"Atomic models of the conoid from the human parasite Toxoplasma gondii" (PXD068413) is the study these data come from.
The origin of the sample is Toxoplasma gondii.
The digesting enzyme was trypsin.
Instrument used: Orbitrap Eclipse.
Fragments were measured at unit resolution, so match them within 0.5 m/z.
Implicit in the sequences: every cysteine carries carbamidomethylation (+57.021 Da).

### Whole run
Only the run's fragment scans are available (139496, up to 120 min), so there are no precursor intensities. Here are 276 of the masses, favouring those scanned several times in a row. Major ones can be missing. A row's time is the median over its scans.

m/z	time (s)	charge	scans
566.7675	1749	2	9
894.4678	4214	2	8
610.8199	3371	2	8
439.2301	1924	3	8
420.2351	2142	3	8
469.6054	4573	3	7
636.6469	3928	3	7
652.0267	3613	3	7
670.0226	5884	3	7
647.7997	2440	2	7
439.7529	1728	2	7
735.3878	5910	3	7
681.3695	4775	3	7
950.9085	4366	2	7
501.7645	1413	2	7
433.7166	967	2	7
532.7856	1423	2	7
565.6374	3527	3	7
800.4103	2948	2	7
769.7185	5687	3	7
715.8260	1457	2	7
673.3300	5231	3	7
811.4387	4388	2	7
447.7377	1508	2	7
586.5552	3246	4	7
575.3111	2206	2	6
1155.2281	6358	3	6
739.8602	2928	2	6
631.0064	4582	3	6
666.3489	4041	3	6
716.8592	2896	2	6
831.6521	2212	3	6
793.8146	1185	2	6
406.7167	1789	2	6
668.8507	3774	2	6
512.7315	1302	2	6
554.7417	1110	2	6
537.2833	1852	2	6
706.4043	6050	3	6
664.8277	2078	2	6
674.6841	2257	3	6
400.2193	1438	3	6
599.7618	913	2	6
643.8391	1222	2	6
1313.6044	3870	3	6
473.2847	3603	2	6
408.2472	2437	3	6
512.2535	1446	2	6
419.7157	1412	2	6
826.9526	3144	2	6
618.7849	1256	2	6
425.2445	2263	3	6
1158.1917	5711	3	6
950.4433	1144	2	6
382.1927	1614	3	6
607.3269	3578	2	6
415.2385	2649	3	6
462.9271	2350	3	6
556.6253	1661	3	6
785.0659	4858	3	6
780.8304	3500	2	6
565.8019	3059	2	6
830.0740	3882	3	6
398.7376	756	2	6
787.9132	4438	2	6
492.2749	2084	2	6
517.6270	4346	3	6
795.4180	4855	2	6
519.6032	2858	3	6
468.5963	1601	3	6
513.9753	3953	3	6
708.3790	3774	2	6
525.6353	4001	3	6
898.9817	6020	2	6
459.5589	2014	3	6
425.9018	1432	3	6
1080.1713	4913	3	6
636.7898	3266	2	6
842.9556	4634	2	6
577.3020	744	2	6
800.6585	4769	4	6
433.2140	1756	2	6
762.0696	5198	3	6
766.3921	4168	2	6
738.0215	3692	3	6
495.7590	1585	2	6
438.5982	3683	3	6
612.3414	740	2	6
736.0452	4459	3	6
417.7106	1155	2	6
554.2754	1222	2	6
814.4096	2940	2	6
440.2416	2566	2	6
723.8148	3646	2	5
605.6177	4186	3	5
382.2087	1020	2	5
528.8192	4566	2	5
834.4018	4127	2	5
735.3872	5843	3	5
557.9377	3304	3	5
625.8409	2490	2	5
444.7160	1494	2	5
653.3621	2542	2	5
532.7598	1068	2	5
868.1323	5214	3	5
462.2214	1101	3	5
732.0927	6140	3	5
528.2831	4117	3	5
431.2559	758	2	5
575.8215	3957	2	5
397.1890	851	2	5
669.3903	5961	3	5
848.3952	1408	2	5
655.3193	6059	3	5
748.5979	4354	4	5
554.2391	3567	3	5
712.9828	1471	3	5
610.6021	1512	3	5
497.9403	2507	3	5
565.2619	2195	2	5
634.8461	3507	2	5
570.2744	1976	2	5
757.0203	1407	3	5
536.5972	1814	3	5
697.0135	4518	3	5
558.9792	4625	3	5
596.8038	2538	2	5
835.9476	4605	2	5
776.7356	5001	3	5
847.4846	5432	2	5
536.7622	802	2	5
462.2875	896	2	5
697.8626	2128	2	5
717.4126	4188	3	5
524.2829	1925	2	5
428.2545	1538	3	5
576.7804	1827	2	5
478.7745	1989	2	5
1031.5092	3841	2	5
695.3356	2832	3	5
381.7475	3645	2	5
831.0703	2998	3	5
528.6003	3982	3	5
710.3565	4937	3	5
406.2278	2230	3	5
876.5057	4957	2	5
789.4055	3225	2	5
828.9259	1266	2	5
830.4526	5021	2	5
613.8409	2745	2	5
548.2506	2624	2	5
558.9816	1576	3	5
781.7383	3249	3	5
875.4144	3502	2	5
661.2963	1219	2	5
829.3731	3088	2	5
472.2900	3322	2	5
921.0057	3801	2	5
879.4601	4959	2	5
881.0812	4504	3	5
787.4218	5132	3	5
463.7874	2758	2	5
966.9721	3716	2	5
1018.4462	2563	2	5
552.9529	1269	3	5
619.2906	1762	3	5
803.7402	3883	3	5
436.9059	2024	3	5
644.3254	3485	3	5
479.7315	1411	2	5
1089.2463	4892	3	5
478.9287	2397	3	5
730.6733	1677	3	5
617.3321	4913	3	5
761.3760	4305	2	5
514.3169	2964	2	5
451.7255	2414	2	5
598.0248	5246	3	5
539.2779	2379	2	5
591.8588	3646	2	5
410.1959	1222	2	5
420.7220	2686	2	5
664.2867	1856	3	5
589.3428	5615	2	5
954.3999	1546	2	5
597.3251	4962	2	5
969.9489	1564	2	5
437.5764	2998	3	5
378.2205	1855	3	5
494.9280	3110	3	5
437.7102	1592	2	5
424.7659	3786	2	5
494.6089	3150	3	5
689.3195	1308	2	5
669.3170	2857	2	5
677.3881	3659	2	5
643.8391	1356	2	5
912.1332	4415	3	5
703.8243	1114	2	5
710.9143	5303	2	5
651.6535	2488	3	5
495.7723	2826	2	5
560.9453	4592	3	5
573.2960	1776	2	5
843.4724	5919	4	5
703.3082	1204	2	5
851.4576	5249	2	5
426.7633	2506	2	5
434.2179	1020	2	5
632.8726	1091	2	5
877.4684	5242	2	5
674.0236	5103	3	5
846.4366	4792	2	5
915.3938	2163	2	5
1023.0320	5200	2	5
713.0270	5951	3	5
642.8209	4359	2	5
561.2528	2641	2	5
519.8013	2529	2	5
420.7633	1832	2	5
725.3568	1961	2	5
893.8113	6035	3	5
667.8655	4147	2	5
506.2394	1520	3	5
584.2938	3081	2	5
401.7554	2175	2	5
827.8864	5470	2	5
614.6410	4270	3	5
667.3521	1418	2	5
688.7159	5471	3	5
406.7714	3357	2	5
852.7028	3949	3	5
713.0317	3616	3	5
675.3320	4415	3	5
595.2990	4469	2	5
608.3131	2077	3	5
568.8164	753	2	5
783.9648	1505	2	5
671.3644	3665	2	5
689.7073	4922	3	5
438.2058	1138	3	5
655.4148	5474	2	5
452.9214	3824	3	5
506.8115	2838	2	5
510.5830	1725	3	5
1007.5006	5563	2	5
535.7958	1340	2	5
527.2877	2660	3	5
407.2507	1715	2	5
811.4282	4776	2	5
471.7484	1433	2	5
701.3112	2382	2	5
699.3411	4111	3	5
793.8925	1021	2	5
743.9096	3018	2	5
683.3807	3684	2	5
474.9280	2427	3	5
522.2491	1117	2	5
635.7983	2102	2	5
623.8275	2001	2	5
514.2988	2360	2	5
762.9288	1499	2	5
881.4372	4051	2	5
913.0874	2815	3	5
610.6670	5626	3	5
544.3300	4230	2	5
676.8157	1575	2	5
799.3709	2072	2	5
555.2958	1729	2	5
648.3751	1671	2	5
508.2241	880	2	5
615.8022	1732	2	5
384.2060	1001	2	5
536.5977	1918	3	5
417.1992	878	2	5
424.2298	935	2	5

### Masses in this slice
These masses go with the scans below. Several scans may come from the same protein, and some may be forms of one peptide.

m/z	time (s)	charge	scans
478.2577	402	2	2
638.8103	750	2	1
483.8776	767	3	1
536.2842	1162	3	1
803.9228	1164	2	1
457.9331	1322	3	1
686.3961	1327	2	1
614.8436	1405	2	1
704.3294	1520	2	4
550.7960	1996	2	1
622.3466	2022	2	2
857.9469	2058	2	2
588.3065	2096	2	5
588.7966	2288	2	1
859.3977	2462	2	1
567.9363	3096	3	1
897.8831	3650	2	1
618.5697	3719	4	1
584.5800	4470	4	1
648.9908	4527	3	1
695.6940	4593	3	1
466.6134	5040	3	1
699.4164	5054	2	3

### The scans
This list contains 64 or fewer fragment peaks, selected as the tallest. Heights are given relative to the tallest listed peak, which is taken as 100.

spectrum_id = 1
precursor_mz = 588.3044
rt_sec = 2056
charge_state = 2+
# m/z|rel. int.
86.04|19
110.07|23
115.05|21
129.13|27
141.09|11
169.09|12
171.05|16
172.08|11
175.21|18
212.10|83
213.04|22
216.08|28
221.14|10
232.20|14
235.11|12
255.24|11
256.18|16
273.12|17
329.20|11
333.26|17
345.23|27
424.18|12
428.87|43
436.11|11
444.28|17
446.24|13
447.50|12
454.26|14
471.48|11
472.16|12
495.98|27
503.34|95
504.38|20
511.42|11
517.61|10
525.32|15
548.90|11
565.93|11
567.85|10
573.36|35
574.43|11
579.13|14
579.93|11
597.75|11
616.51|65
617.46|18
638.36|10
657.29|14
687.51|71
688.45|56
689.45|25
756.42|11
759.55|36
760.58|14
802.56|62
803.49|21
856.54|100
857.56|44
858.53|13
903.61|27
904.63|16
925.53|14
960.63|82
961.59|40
Matched peaks:
175.21,y1 +R
333.26,y3 +AS
446.24,y4 +L
503.34,y5 +G
616.51,y6 +L
687.51,y7 +A
802.56,y8 +D
903.61,y9 +T
960.63,y10 +G
216.08,b2 +TN
273.12,b3 +G
255.24,b3-H2O
256.18,b3-NH3
504.38,y5+i
617.46,y6+i
803.49,y8+i
904.63,y9+i
961.59,y10+i
Match: TNGTDALGLASR, near certain, 99%
Source protein: Uncharacterized protein (TGRH88_044350, A0A7J6K0N4)

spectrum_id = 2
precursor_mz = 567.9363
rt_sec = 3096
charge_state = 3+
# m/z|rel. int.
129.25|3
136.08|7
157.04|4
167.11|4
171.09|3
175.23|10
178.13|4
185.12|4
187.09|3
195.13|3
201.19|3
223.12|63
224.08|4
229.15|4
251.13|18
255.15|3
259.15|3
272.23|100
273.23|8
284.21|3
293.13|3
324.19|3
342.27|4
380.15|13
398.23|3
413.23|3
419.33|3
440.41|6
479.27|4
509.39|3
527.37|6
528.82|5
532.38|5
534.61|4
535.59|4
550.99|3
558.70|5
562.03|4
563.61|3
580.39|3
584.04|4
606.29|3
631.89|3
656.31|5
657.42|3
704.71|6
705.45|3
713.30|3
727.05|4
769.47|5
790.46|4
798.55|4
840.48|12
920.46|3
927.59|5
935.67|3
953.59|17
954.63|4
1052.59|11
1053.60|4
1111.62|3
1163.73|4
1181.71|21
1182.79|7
Matched peaks:
175.23,y1 +R
419.33,y3 +LM
532.38,y4 +L
790.46,y6 +EE
528.82,y8^2 +HE
259.15,b2-H2O
Match: EM(+15.99)QLQHEEELLMR, very likely, 90%
Source protein: Uncharacterized protein (TGRH88_044350, A0A7J6K0N4)

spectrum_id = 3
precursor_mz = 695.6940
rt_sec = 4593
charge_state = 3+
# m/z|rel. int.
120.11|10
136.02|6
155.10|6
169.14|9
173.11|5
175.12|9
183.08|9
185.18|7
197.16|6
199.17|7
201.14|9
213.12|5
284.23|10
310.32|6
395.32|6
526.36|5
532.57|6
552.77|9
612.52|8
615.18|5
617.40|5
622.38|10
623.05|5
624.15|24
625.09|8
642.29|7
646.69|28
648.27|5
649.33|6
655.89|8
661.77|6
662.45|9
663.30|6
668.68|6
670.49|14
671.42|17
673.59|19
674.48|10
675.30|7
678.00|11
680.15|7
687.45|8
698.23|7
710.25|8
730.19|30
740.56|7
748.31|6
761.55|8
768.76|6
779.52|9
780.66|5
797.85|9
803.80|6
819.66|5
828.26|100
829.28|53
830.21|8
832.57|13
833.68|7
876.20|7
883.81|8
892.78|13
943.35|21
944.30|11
Matched peaks:
175.12,y1 +R
832.57,y6
624.15,y10^2
673.59,y11^2 +V
730.19,y12^2 +L
779.52,y13^2 +V
828.26,y14^2 +P
892.78,y15^2 +E
943.35,y16^2 +T
201.14,b2 +EA
740.56,b7
183.08,b2-H2O
284.23,b3-H2O
173.11,a2
833.68,y6+i
Match: EATEPVLVGLDEEMQLRR, near certain, 99%
Source protein: Uncharacterized protein (TGRH88_044350, A0A7J6K0N4)

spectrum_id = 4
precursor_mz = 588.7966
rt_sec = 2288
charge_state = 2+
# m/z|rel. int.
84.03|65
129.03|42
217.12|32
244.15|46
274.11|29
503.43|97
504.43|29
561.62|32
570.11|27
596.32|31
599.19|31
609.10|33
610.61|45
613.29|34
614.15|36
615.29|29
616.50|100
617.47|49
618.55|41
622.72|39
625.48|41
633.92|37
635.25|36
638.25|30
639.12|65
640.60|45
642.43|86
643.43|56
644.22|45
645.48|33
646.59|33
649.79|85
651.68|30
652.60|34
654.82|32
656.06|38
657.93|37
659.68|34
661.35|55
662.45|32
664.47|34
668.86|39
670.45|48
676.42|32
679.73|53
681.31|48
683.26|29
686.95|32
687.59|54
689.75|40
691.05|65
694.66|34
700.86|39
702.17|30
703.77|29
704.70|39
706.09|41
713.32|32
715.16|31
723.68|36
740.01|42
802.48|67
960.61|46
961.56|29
Relative to scan 1, the neutral mass is about 0.98 Da heavier. Shared peaks include scan 1's y5, y6, y7, y8 and y10.
Matched peaks:
503.43,y5
616.50,y6 +L
687.59,y7 +A
802.48,y8 +D
960.61,y10 +GT
217.12,b2 +TN(+0.98)
274.11,b3 +G
504.43,y5+i
617.47,y6+i
961.56,y10+i
Match: TN(+0.98)GTDALGLASR, near certain, 98%
Source protein: Uncharacterized protein (TGRH88_044350, A0A7J6K0N4)

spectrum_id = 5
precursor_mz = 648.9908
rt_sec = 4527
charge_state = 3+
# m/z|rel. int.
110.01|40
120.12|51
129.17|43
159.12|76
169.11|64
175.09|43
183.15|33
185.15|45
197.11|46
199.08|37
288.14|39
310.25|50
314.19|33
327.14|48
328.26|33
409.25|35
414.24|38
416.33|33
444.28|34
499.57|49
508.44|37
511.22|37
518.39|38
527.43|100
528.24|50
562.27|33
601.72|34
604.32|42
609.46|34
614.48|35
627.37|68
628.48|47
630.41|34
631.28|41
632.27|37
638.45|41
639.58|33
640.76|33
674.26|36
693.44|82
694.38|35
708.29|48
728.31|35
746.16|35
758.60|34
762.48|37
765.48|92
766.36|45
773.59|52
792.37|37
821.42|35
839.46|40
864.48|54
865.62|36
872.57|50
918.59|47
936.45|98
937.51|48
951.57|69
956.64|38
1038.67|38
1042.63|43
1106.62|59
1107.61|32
Matched peaks:
175.09,y1 +R
288.14,y2 +L
416.33,y3 +Q
821.42,y6 +EEM(+15.99)
936.45,y7 +D
1106.62,y9 +GL
839.46,b8
765.48,b14^2
627.37,b6 or b12^2
937.51,y7+i
1107.61,y9+i
Match: EATEPVLVGLDEEM(+15.99)QLR, near certain, 99%
Source protein: Uncharacterized protein (TGRH88_044350, A0A7J6K0N4)

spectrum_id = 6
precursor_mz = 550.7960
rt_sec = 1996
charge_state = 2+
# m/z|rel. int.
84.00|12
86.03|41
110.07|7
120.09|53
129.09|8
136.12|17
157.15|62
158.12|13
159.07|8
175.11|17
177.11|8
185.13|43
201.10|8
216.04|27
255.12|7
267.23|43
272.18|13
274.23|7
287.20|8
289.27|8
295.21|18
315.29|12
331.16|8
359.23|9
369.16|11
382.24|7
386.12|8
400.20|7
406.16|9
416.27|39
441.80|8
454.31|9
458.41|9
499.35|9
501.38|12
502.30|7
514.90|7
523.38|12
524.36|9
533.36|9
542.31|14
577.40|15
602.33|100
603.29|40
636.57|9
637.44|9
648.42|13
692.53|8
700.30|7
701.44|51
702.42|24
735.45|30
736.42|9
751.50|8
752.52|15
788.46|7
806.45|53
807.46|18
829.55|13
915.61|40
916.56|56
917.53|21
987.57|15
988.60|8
Matched peaks:
175.11,y1 +R
359.23,y3 +SP
416.27,y4 +G
602.33,y5 +W
701.44,y6 +V
916.56,y8 +SQ
987.57,y9 +A
185.13,b2 +LA
400.20,b4 +SQ
499.35,b5 +V
382.24,b4-H2O
157.15,a2
272.18,y2 or b3
829.55,y7 or b8
603.29,y5+i
702.42,y6+i
917.53,y8+i
988.60,y9+i
Match: LASQVWGSPR, near certain, 99%
Source protein: Uncharacterized protein (TGRH88_044350, A0A7J6K0N4)

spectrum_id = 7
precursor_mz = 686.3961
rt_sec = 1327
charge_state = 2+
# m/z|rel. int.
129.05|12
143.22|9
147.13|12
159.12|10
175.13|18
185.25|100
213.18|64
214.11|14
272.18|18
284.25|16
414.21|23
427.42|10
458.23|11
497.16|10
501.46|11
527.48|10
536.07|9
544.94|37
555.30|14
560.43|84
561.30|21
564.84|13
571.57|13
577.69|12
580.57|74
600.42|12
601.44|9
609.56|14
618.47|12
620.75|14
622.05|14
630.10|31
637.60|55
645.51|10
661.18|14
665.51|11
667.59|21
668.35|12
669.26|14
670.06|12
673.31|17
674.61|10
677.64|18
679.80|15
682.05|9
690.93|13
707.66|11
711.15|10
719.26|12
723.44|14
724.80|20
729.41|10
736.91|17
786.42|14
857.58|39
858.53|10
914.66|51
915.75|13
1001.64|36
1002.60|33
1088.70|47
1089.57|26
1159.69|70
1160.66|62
Matched peaks:
147.13,y1 +K
560.43,y5
857.58,y8 +PSL
914.66,y9 +G
1001.64,y10 +S
501.46,y10^2
1088.70,y11 +S
544.94,y11^2
1159.69,y12 +A
580.57,y12^2
630.10,y13^2 +V
213.18,b2 +LV
284.25,b3 +A
458.23,b5 +SS
185.25,a2
677.64,precursor-H2O^2
561.30,y5+i
858.53,y8+i
915.75,y9+i
1089.57,y11+i
1160.66,y12+i
Match: LVASSGPSLPSTKK, near certain, 99%
Source protein: Uncharacterized protein (TGRH88_044350, A0A7J6K0N4)

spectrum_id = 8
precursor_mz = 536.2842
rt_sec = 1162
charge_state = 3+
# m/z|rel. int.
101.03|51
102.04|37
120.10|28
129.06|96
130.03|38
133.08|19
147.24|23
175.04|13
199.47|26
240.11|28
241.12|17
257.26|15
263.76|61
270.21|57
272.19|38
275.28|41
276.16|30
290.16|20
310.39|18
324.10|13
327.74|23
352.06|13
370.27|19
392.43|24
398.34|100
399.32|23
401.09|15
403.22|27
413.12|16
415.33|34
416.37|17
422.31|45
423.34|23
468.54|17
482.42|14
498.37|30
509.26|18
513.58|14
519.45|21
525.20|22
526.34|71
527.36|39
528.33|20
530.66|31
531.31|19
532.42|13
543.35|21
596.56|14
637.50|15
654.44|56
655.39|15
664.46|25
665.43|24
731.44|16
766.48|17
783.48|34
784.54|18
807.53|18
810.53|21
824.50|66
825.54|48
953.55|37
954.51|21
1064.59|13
Matched peaks:
147.24,y1 +K
275.28,y2 +K
422.31,y3 +F
664.46,y5 +EL
824.50,y6 +C
413.12,y6^2
953.55,y7 +E
270.21,b2 +RL
398.34,b3 +Q
526.34,b4 +Q
263.76,b4^2
654.44,b5 +Q
327.74,b5^2
783.48,b6 +E
392.43,b6^2
257.26,y2-H2O
1064.59,y8-NH3
370.27,a3
498.37,a4
129.06,a1 or y1-H2O
530.66,precursor-H2O^3
120.10,immonium F
399.32,b3+i
655.39,b5+i
784.54,b6+i
954.51,y7+i
Match: RLQQQECELFKK, near certain, 99%
Source protein: Uncharacterized protein (TGRH88_044350, A0A7J6K0N4)

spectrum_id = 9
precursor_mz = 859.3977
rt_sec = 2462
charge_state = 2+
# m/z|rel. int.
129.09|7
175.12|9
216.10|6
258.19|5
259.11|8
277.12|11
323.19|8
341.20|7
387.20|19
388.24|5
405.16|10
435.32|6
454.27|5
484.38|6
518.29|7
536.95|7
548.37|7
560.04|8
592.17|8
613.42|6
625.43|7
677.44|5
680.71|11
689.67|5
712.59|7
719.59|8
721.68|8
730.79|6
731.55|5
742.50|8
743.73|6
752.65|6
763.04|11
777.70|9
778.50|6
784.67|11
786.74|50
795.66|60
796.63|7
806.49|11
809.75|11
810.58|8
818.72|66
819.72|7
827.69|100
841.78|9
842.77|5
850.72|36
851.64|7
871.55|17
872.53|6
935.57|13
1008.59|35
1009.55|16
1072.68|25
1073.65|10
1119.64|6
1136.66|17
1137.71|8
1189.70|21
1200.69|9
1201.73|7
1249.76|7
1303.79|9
Against scan 2, the neutral mass is about 15.99 Da heavier. The peaks in common include scan 2's y1. Moved by the same mass, divided by the ion's charge: that scan's y3 to 435.32, y4 to 548.37, y6 to 806.49, y8^2 to 536.95.
Matched peaks:
175.12,y1 +R
435.32,y3 +LM(+15.99)
548.37,y4 +L
677.44,y5 +E
806.49,y6 +E
935.57,y7 +E
1072.68,y8 +H
536.95,y8^2
1200.69,y9 +Q
721.68,y11^2 +QL
277.12,b2 +EM(+15.99)
405.16,b3 +Q
518.29,b4 +L
259.11,b2-H2O
387.20,b3-H2O
850.72,precursor-H2O^2
1073.65,y8+i
1201.73,y9+i
Match: EM(+15.99)QLQHEEELLM(+15.99)R, near certain, 99%
Source protein: Uncharacterized protein (TGRH88_044350, A0A7J6K0N4)

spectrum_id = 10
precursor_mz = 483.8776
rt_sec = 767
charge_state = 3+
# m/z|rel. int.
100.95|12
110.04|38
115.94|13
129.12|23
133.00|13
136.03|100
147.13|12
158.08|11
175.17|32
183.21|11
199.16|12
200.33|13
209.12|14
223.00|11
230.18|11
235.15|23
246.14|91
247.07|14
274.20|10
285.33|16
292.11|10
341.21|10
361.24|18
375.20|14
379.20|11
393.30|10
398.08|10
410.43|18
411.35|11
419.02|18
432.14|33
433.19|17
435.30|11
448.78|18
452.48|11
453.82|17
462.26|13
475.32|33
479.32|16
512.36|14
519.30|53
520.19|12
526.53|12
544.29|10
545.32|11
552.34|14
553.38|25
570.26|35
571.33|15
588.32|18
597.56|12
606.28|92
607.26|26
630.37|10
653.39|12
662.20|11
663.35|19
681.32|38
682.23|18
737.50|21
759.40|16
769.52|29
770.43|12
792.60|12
Matched peaks:
175.17,y1 +R
246.14,y2 +A
361.24,y3 +D
432.14,y4 +A
519.30,y5 +S
606.28,y6 +S
235.15,b2 +HP
292.11,b3 +G
393.30,b4 +T
681.32,b6 +CQ
341.21,b6^2
545.32,b10^2
158.08,y1-NH3
274.20,b3-H2O
375.20,b4-H2O
663.35,b6-H2O
110.04,immonium H
136.03,immonium Y
520.19,y5+i
607.26,y6+i
682.23,b6+i
Match: HPGTCQYSSADAR, near certain, 99%
Source protein: Uncharacterized protein (TGRH88_044350, A0A7J6K0N4)

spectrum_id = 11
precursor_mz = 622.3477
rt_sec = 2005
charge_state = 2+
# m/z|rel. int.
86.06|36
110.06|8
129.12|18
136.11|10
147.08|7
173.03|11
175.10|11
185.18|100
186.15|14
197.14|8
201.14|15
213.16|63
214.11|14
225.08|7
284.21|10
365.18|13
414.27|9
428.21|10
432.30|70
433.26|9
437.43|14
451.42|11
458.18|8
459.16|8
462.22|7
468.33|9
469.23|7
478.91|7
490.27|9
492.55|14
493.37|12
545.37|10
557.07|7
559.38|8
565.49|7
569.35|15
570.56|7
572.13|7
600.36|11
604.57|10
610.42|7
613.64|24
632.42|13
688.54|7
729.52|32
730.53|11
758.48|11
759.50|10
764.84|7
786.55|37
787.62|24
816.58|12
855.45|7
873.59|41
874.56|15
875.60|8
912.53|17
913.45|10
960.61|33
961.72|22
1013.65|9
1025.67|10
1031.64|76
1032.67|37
Compared with scan 7, this peptide measures about 128.10 Da lighter. Shared peaks include scan 7's b2, b3 and y1. Shifted by that mass, divided by the ion's charge: that scan's y5 to 432.30 (y4 here), y8 to 729.52 (y7 here), y9 to 786.55 (y8 here), y10 to 873.59 (y9 here), y10^2 to 437.43 (y9^2 here).
Matched peaks:
147.08,y1 +K
432.30,y4 +PST
545.37,y5 +L
632.42,y6 +S
729.52,y7 +P
786.55,y8 +G
873.59,y9 +S
437.43,y9^2
960.61,y10 +S
1031.64,y11 +A
213.16,b2 +LV
284.21,b3 +A
129.12,y1-H2O
414.27,y4-H2O
855.45,y9-H2O
1013.65,y11-H2O
557.07,y12-H2O^2
185.18,a2
613.64,precursor-H2O^2
433.26,y4+i
730.53,y7+i
787.62,y8+i
874.56,y9+i
961.72,y10+i
1032.67,y11+i
Match: LVASSGPSLPSTK, near certain, 99%
Source protein: Uncharacterized protein (TGRH88_044350, A0A7J6K0N4)

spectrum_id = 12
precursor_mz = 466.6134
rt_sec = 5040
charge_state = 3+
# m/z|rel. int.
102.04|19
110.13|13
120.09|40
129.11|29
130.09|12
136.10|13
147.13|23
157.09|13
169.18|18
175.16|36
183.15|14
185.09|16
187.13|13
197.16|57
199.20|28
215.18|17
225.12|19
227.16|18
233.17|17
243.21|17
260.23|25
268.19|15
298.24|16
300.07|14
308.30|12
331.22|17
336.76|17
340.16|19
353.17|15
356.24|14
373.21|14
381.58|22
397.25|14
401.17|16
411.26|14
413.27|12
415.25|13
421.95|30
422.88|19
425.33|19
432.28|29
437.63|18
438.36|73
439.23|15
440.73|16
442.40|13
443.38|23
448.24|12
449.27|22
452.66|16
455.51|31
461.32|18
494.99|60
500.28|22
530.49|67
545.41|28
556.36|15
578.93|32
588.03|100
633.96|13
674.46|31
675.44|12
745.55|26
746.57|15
Matched peaks:
147.13,y1 +K
260.23,y2 +L
331.22,y3 +A
432.28,y4 +T
545.41,y5 +L
674.46,y6 +E
745.55,y7 +A
373.21,y7^2
421.95,y8^2 +P
227.16,b2 +LL
356.24,b3 +E
556.36,b5 +LS
129.11,y1-H2O
243.21,y2-NH3
415.25,y4-NH3
199.20,a2
675.44,y6+i
746.57,y7+i
Match: LLELSPAELTALK, near certain, 99%
Source protein: Uncharacterized protein (TGRH88_044350, A0A7J6K0N4)

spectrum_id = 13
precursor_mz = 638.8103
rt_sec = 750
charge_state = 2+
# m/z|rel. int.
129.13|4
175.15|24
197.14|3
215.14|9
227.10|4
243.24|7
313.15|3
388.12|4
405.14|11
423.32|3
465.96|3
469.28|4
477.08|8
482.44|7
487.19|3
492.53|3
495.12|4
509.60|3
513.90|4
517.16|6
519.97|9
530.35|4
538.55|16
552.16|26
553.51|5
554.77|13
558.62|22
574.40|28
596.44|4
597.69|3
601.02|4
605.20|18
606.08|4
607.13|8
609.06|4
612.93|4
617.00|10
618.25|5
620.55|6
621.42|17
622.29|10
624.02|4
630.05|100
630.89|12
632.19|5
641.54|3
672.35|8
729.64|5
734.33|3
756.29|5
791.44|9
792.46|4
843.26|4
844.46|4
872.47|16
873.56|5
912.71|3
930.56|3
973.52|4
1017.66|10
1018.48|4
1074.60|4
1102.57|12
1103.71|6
Matched peaks:
175.15,y1 +R
405.14,y3 +TE
605.20,y5 +AE
734.33,y6 +E
791.44,y7 +G
574.40,y10^2 +LSR
243.24,b2 +EL
672.35,b6
872.47,b8 +AE
973.52,b9 +T
1102.57,b10 +E
930.56,y8-NH3
469.28,b4-NH3
215.14,a2
844.46,a8
630.05,precursor-H2O^2
606.08,y5+i
792.46,y7+i
873.56,b8+i
1103.71,b10+i
Match: ELSRGEAETER, near certain, 99%
Source protein: Uncharacterized protein (TGRH88_044350, A0A7J6K0N4)

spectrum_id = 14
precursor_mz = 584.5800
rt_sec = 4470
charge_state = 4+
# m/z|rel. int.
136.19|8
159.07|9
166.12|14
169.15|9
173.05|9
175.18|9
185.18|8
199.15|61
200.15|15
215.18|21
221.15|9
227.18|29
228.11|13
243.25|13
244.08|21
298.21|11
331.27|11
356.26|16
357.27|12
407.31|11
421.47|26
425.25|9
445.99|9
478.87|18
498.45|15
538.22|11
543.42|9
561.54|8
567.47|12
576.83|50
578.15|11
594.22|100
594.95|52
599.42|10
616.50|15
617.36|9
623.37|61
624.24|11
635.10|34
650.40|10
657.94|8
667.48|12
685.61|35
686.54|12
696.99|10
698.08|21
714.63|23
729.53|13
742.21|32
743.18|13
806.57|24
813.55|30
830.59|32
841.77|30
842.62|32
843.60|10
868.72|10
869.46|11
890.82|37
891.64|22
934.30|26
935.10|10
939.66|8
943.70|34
Relative to scan 12, the neutral mass is about 937.47 Da heavier. The peaks in common include that scan's b2 and b3. Moved by the same mass, divided by the ion's charge: scan 12's y8^2 to 890.82 (y16^2 here).
Matched peaks:
175.18,y1 +R
331.27,y2 +R
543.42,y4 +PD
421.47,y7^2 +GQL
478.87,y8^2 +N(+0.98)
599.42,y10^2 +LK
635.10,y11^2 +A
685.61,y12^2 +T
742.21,y13^2 +L
806.57,y14^2 +E
890.82,y16^2 +PA
594.22,y16^3
934.30,y17^2 +S
623.37,y17^3
227.18,b2 +LL
356.26,b3 +E
199.15,a2
538.22,y14^3 or b5-H2O
Match: LLELSPAELTALKN(+0.98)GQLPDRR, likely, 80% or LLELSPAELTALKNGQ(+0.98)LPDRR, long shot, 20%
Source protein: Uncharacterized protein (TGRH88_044350, A0A7J6K0N4)

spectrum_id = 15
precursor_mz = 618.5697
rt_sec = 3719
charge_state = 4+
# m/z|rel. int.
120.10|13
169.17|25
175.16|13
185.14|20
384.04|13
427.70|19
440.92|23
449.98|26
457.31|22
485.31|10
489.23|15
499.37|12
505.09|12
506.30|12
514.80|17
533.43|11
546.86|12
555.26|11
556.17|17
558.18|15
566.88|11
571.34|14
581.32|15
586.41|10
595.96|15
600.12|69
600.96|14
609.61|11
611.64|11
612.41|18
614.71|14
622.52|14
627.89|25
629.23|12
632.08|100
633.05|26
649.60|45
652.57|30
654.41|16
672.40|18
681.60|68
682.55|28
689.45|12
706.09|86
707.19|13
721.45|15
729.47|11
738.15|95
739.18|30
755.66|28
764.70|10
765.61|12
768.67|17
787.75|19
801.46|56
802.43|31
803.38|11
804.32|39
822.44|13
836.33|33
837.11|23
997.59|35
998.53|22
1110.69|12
Matched peaks:
175.16,y1 +R
489.23,y7^2
632.08,y10^2 +GLD
681.60,y11^2 +V
738.15,y12^2 +L
787.75,y13^2 +V
836.33,y14^2 +P
571.34,b5
672.40,b6 +T
801.46,b7 +E
449.98,b8^2 +P
997.59,b9 +V
499.37,b9^2
1110.69,b10 +L
556.17,b10^2
654.41,b6-H2O
546.86,y8^2 or b10-H2O^2
802.43,b7+i
998.53,b9+i
Match: VDREATEPVLVGLDEEM(+15.99)QLRR, near certain, 99%
Source protein: Uncharacterized protein (TGRH88_044350, A0A7J6K0N4)

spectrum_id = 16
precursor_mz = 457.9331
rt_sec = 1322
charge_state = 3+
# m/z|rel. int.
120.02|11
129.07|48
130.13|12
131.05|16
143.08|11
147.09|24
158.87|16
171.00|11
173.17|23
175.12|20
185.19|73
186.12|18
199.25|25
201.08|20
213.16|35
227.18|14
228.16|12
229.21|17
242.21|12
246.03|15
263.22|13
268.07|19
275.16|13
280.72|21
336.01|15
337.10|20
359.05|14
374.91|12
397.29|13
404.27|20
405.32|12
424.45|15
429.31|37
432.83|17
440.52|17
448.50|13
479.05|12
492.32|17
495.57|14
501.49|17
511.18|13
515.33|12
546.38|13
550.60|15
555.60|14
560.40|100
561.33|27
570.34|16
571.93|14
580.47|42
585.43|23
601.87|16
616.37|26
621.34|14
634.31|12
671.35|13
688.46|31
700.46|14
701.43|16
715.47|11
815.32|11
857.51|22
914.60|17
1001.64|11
Same neutral mass as scan 7, in a different charge state and at about the same time. The peaks in common include scan 7's b2, y1, y5, y8, y9, y10, y10^2 and y12^2.
Matched peaks:
147.09,y1 +K
275.16,y2 +K
560.40,y5 +PST
857.51,y8 +PSL
429.31,y8^2
914.60,y9 +G
1001.64,y10 +S
501.49,y10^2
580.47,y12^2 +AS
213.16,b2 +LV
515.33,b6
129.07,y1-H2O
185.19,a2
561.33,y5+i
Match: LVASSGPSLPSTKK, near certain, 99%
Source protein: Uncharacterized protein (TGRH88_044350, A0A7J6K0N4)

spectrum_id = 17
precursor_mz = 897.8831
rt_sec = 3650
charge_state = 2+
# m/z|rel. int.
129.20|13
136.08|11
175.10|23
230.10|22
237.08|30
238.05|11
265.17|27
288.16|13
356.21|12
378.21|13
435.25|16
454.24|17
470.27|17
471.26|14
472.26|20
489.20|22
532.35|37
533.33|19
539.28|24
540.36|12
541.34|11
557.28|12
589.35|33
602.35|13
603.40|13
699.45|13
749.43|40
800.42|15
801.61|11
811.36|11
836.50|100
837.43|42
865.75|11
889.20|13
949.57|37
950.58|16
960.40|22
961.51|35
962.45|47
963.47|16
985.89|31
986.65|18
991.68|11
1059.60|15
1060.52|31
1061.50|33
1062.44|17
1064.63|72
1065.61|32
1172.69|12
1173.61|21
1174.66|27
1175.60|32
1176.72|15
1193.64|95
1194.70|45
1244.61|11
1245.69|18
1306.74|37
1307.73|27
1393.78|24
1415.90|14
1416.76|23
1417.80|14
Matched peaks:
175.10,y1 +R
435.25,y3 +PY
532.35,y4 +P
589.35,y5 +G
749.43,y6 +C
836.50,y7 +S
949.57,y8 +I
1064.63,y9 +D
1193.64,y10 +E
1306.74,y11 +L
1393.78,y12 +S
288.16,b3 +DGD
489.20,b5 +NS
602.35,b6 +L
472.26,b5-NH3
889.20,precursor-H2O^2
136.08,immonium Y
837.43,y7+i
950.58,y8+i
1065.61,y9+i
1194.70,y10+i
1307.73,y11+i
Match: DGDNSLEDISCGPPYR, near certain, 99%
Source protein: Uncharacterized protein (TGRH88_044350, A0A7J6K0N4)

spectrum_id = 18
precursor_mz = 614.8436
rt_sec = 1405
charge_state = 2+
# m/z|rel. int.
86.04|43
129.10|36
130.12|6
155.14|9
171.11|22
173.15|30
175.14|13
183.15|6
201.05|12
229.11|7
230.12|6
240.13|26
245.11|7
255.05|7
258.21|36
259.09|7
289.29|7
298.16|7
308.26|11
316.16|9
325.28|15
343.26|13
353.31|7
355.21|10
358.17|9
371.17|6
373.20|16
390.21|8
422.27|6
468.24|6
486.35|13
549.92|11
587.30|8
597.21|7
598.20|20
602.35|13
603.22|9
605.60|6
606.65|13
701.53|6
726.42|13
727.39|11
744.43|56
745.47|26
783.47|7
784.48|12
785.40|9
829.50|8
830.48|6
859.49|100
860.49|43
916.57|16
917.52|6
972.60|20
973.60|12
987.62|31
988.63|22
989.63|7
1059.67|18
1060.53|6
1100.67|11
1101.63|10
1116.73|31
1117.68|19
Relative to scan 6, the neutral mass is about 128.10 Da heavier. Shared peaks include that scan's y1, y5, y6, y8 and y9.
Matched peaks:
175.14,y1 +R
602.35,y5
701.53,y6 +V
829.50,y7 +Q
916.57,y8 +S
987.62,y9 +A
1100.67,y10 +L
86.04,immonium L/I
917.52,y8+i
988.63,y9+i
1101.63,y10+i
Match: KLASQVWGSPR, very likely, 90%
Source protein: Uncharacterized protein (TGRH88_044350, A0A7J6K0N4)

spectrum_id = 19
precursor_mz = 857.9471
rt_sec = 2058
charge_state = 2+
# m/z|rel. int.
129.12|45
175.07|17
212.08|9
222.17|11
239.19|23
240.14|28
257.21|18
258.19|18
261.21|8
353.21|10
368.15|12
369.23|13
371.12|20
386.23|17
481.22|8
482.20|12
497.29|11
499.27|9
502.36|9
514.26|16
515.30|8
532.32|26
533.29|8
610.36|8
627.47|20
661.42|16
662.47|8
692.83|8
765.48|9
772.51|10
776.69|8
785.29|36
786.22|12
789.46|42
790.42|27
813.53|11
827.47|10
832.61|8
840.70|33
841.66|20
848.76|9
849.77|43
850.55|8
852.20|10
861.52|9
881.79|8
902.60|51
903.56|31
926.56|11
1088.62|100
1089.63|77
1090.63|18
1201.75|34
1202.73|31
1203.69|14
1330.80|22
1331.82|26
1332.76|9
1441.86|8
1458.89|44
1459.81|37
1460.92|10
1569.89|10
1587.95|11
Matched peaks:
532.32,y4
661.42,y5 +E
789.46,y6 +Q
902.60,y7 +L
1088.62,y8 +W
1201.75,y9 +I
1330.80,y10 +E
1458.89,y11 +Q
257.21,b2 +KQ
514.26,b4 +QE
627.47,b5 +I
813.53,b6 +W
926.56,b7 +L
772.51,y6-NH3
1441.86,y11-NH3
1569.89,y12-NH3
239.19,b2-H2O
240.14,b2-NH3
368.15,b3-NH3
497.29,b4-NH3
610.36,b5-NH3
533.29,y4+i
662.47,y5+i
790.42,y6+i
903.56,y7+i
1089.63,y8+i
1202.73,y9+i
1459.81,y11+i
Match: KQQEIWLQETQQR, near certain, 99%
Source protein: Uncharacterized protein (TGRH88_044350, A0A7J6K0N4)

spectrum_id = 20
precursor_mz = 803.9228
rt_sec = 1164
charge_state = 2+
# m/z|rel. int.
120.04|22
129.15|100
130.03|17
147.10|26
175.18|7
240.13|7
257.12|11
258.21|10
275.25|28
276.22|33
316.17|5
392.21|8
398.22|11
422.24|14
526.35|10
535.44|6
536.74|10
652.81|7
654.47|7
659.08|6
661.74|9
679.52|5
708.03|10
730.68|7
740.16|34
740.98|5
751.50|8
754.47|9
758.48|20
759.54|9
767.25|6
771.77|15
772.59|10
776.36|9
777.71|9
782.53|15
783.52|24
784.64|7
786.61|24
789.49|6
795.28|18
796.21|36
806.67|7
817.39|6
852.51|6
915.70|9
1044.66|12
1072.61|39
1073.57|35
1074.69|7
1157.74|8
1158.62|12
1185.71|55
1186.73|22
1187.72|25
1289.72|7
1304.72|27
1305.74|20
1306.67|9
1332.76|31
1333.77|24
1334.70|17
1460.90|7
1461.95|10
Same neutral mass as scan 8, at another charge and at about the same time. Recurring here: scan 8's b3, b4, b5, b6, y1, y2 and y3.
Matched peaks:
147.10,y1 +K
275.25,y2 +K
422.24,y3 +F
535.44,y4 +L
398.22,b3 +RLQ
526.35,b4 +Q
654.47,b5 +Q
783.52,b6 +E
1072.61,b8 +CE
1185.71,b9 +L
1332.76,b10 +F
1460.90,b11 +K
129.15,a1
1304.72,a10
795.28,precursor-H2O^2
120.04,immonium F
784.64,b6+i
1186.73,b9+i
1333.77,b10+i
Match: RLQQQECELFKK, near certain, 99%
Source protein: Uncharacterized protein (TGRH88_044350, A0A7J6K0N4)

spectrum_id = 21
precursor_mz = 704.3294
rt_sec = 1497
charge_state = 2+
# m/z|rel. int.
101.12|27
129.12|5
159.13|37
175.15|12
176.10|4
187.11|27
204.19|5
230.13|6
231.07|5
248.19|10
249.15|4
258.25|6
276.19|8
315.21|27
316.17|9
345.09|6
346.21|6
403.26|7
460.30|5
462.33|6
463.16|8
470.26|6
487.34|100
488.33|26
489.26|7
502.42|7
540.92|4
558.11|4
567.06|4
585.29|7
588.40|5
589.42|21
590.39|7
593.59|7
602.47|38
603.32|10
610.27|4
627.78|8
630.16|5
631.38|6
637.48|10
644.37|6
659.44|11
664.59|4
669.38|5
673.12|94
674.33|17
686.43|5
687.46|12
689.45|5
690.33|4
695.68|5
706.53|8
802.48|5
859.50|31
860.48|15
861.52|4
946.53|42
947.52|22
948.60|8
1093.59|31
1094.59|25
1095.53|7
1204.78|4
Matched peaks:
175.15,y1 +R
487.34,y4 +PQS
602.47,y5 +D
802.48,y7 +EA
859.50,y8 +G
946.53,y9 +S
1093.59,y10 +F
187.11,b2 +SV
315.21,b3 +Q
462.33,b4 +F
470.26,y4-NH3
585.29,y5-NH3
588.40,b6-H2O
589.42,b6-NH3
159.13,a2
488.33,y4+i
590.39,b6-NH3+i
603.32,y5+i
860.48,y8+i
947.52,y9+i
1094.59,y10+i
Match: SVQFSGEADPQSR, near certain, 99%
Source protein: Uncharacterized protein (TGRH88_044350, A0A7J6K0N4)

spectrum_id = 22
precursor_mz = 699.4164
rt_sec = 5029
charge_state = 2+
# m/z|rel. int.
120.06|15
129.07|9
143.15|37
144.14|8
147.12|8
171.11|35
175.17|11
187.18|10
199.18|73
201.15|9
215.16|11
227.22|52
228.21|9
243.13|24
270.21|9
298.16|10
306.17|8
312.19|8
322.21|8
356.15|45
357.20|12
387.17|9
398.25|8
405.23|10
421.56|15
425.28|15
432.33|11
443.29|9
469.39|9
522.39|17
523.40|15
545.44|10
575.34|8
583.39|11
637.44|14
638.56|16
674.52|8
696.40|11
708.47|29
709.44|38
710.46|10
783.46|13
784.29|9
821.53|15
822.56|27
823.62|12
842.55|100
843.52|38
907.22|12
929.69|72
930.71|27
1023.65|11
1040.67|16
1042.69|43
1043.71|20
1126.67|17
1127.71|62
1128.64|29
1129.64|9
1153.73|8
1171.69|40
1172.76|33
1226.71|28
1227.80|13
Same neutral mass as scan 12, in a different charge state and at about the same time. Shared peaks include scan 12's b2, b3, y1, y4, y5 and y6.
Matched peaks:
147.12,y1 +K
432.33,y4 +TAL
545.44,y5 +L
674.52,y6 +E
842.55,y8 +PA
929.69,y9 +S
1042.69,y10 +L
1171.69,y11 +E
227.22,b2 +LL
356.15,b3 +E
469.39,b4 +L
129.07,y1-H2O
1153.73,y11-H2O
199.18,a2
357.20,b3+i
843.52,y8+i
930.71,y9+i
1043.71,y10+i
1172.76,y11+i
Match: LLELSPAELTALK, near certain, 99%
Source protein: Uncharacterized protein (TGRH88_044350, A0A7J6K0N4)

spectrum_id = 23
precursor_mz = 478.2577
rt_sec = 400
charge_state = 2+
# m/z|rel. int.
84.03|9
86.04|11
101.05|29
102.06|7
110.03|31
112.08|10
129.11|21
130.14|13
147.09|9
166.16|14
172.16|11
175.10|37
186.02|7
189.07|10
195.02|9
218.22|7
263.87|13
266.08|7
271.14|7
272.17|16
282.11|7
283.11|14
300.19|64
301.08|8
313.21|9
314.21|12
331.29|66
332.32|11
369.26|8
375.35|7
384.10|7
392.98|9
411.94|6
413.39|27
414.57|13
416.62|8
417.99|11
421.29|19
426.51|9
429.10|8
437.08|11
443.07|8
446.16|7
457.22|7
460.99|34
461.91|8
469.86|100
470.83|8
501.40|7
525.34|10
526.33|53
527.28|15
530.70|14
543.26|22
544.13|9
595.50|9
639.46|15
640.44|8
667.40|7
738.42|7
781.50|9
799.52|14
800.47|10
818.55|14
Matched peaks:
175.10,y1 +R
331.29,y2 +R
446.16,y3 +D
543.26,y4 +P
392.98,y6^2 +QL
421.29,y7^2 +G
172.16,b2 +NG
300.19,b3 +Q
413.39,b4 +L
781.50,b7 +PDR
313.21,y2-H2O
314.21,y2-NH3
525.34,y4-H2O
526.33,y4-NH3
282.11,b3-H2O
283.11,b3-NH3
272.17,a3 or y4^2
86.04,immonium L/I
527.28,y4-NH3+i
544.13,y4+i
Match: NGQLPDRR, very likely, 95%
Source protein: Uncharacterized protein (TGRH88_044350, A0A7J6K0N4)

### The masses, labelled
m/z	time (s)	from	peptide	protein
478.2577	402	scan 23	NGQLPDRR	Uncharacterized protein (A0A7J6K0N4)
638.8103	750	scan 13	ELSRGEAETER	Uncharacterized protein (A0A7J6K0N4)
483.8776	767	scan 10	HPGTCQYSSADAR	Uncharacterized protein (A0A7J6K0N4)
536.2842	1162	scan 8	RLQQQECELFKK	Uncharacterized protein (A0A7J6K0N4)
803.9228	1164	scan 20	RLQQQECELFKK	Uncharacterized protein (A0A7J6K0N4)
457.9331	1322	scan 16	LVASSGPSLPSTKK	Uncharacterized protein (A0A7J6K0N4)
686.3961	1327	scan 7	LVASSGPSLPSTKK	Uncharacterized protein (A0A7J6K0N4)
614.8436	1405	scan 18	KLASQVWGSPR	Uncharacterized protein (A0A7J6K0N4)
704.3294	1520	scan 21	SVQFSGEADPQSR	Uncharacterized protein (A0A7J6K0N4)
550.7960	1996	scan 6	LASQVWGSPR	Uncharacterized protein (A0A7J6K0N4)
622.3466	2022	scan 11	LVASSGPSLPSTK	Uncharacterized protein (A0A7J6K0N4)
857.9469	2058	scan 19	KQQEIWLQETQQR	Uncharacterized protein (A0A7J6K0N4)
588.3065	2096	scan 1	TNGTDALGLASR	Uncharacterized protein (A0A7J6K0N4)
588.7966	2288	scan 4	TN(+0.98)GTDALGLASR	Uncharacterized protein (A0A7J6K0N4)
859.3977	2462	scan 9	EM(+15.99)QLQHEEELLM(+15.99)R	Uncharacterized protein (A0A7J6K0N4)
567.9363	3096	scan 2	EM(+15.99)QLQHEEELLMR	Uncharacterized protein (A0A7J6K0N4)
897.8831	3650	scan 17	DGDNSLEDISCGPPYR	Uncharacterized protein (A0A7J6K0N4)
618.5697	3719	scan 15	VDREATEPVLVGLDEEM(+15.99)QLRR	Uncharacterized protein (A0A7J6K0N4)
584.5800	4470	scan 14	LLELSPAELTALKN(+0.98)GQLPDRR (site uncertain)	Uncharacterized protein (A0A7J6K0N4)
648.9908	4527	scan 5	EATEPVLVGLDEEM(+15.99)QLR	Uncharacterized protein (A0A7J6K0N4)
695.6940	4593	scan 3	EATEPVLVGLDEEMQLRR	Uncharacterized protein (A0A7J6K0N4)
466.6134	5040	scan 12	LLELSPAELTALK	Uncharacterized protein (A0A7J6K0N4)
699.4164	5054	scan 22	LLELSPAELTALK	Uncharacterized protein (A0A7J6K0N4)

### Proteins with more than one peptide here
- Scans 1, 2, 3, 4, 5, 6, 7, 8, 9, 10, 11, 12, 13, 14, 15, 16, 17, 18, 19, 20, 21, 22 and 23: 18 peptides of Uncharacterized protein (TGRH88_044350, A0A7J6K0N4). These scans cover residues 667-679, 705-720, 798-809, 819-831, 863-873, 900-923, 1027-1047, 1090-1123 and 1126-1149 of its 1678 residues.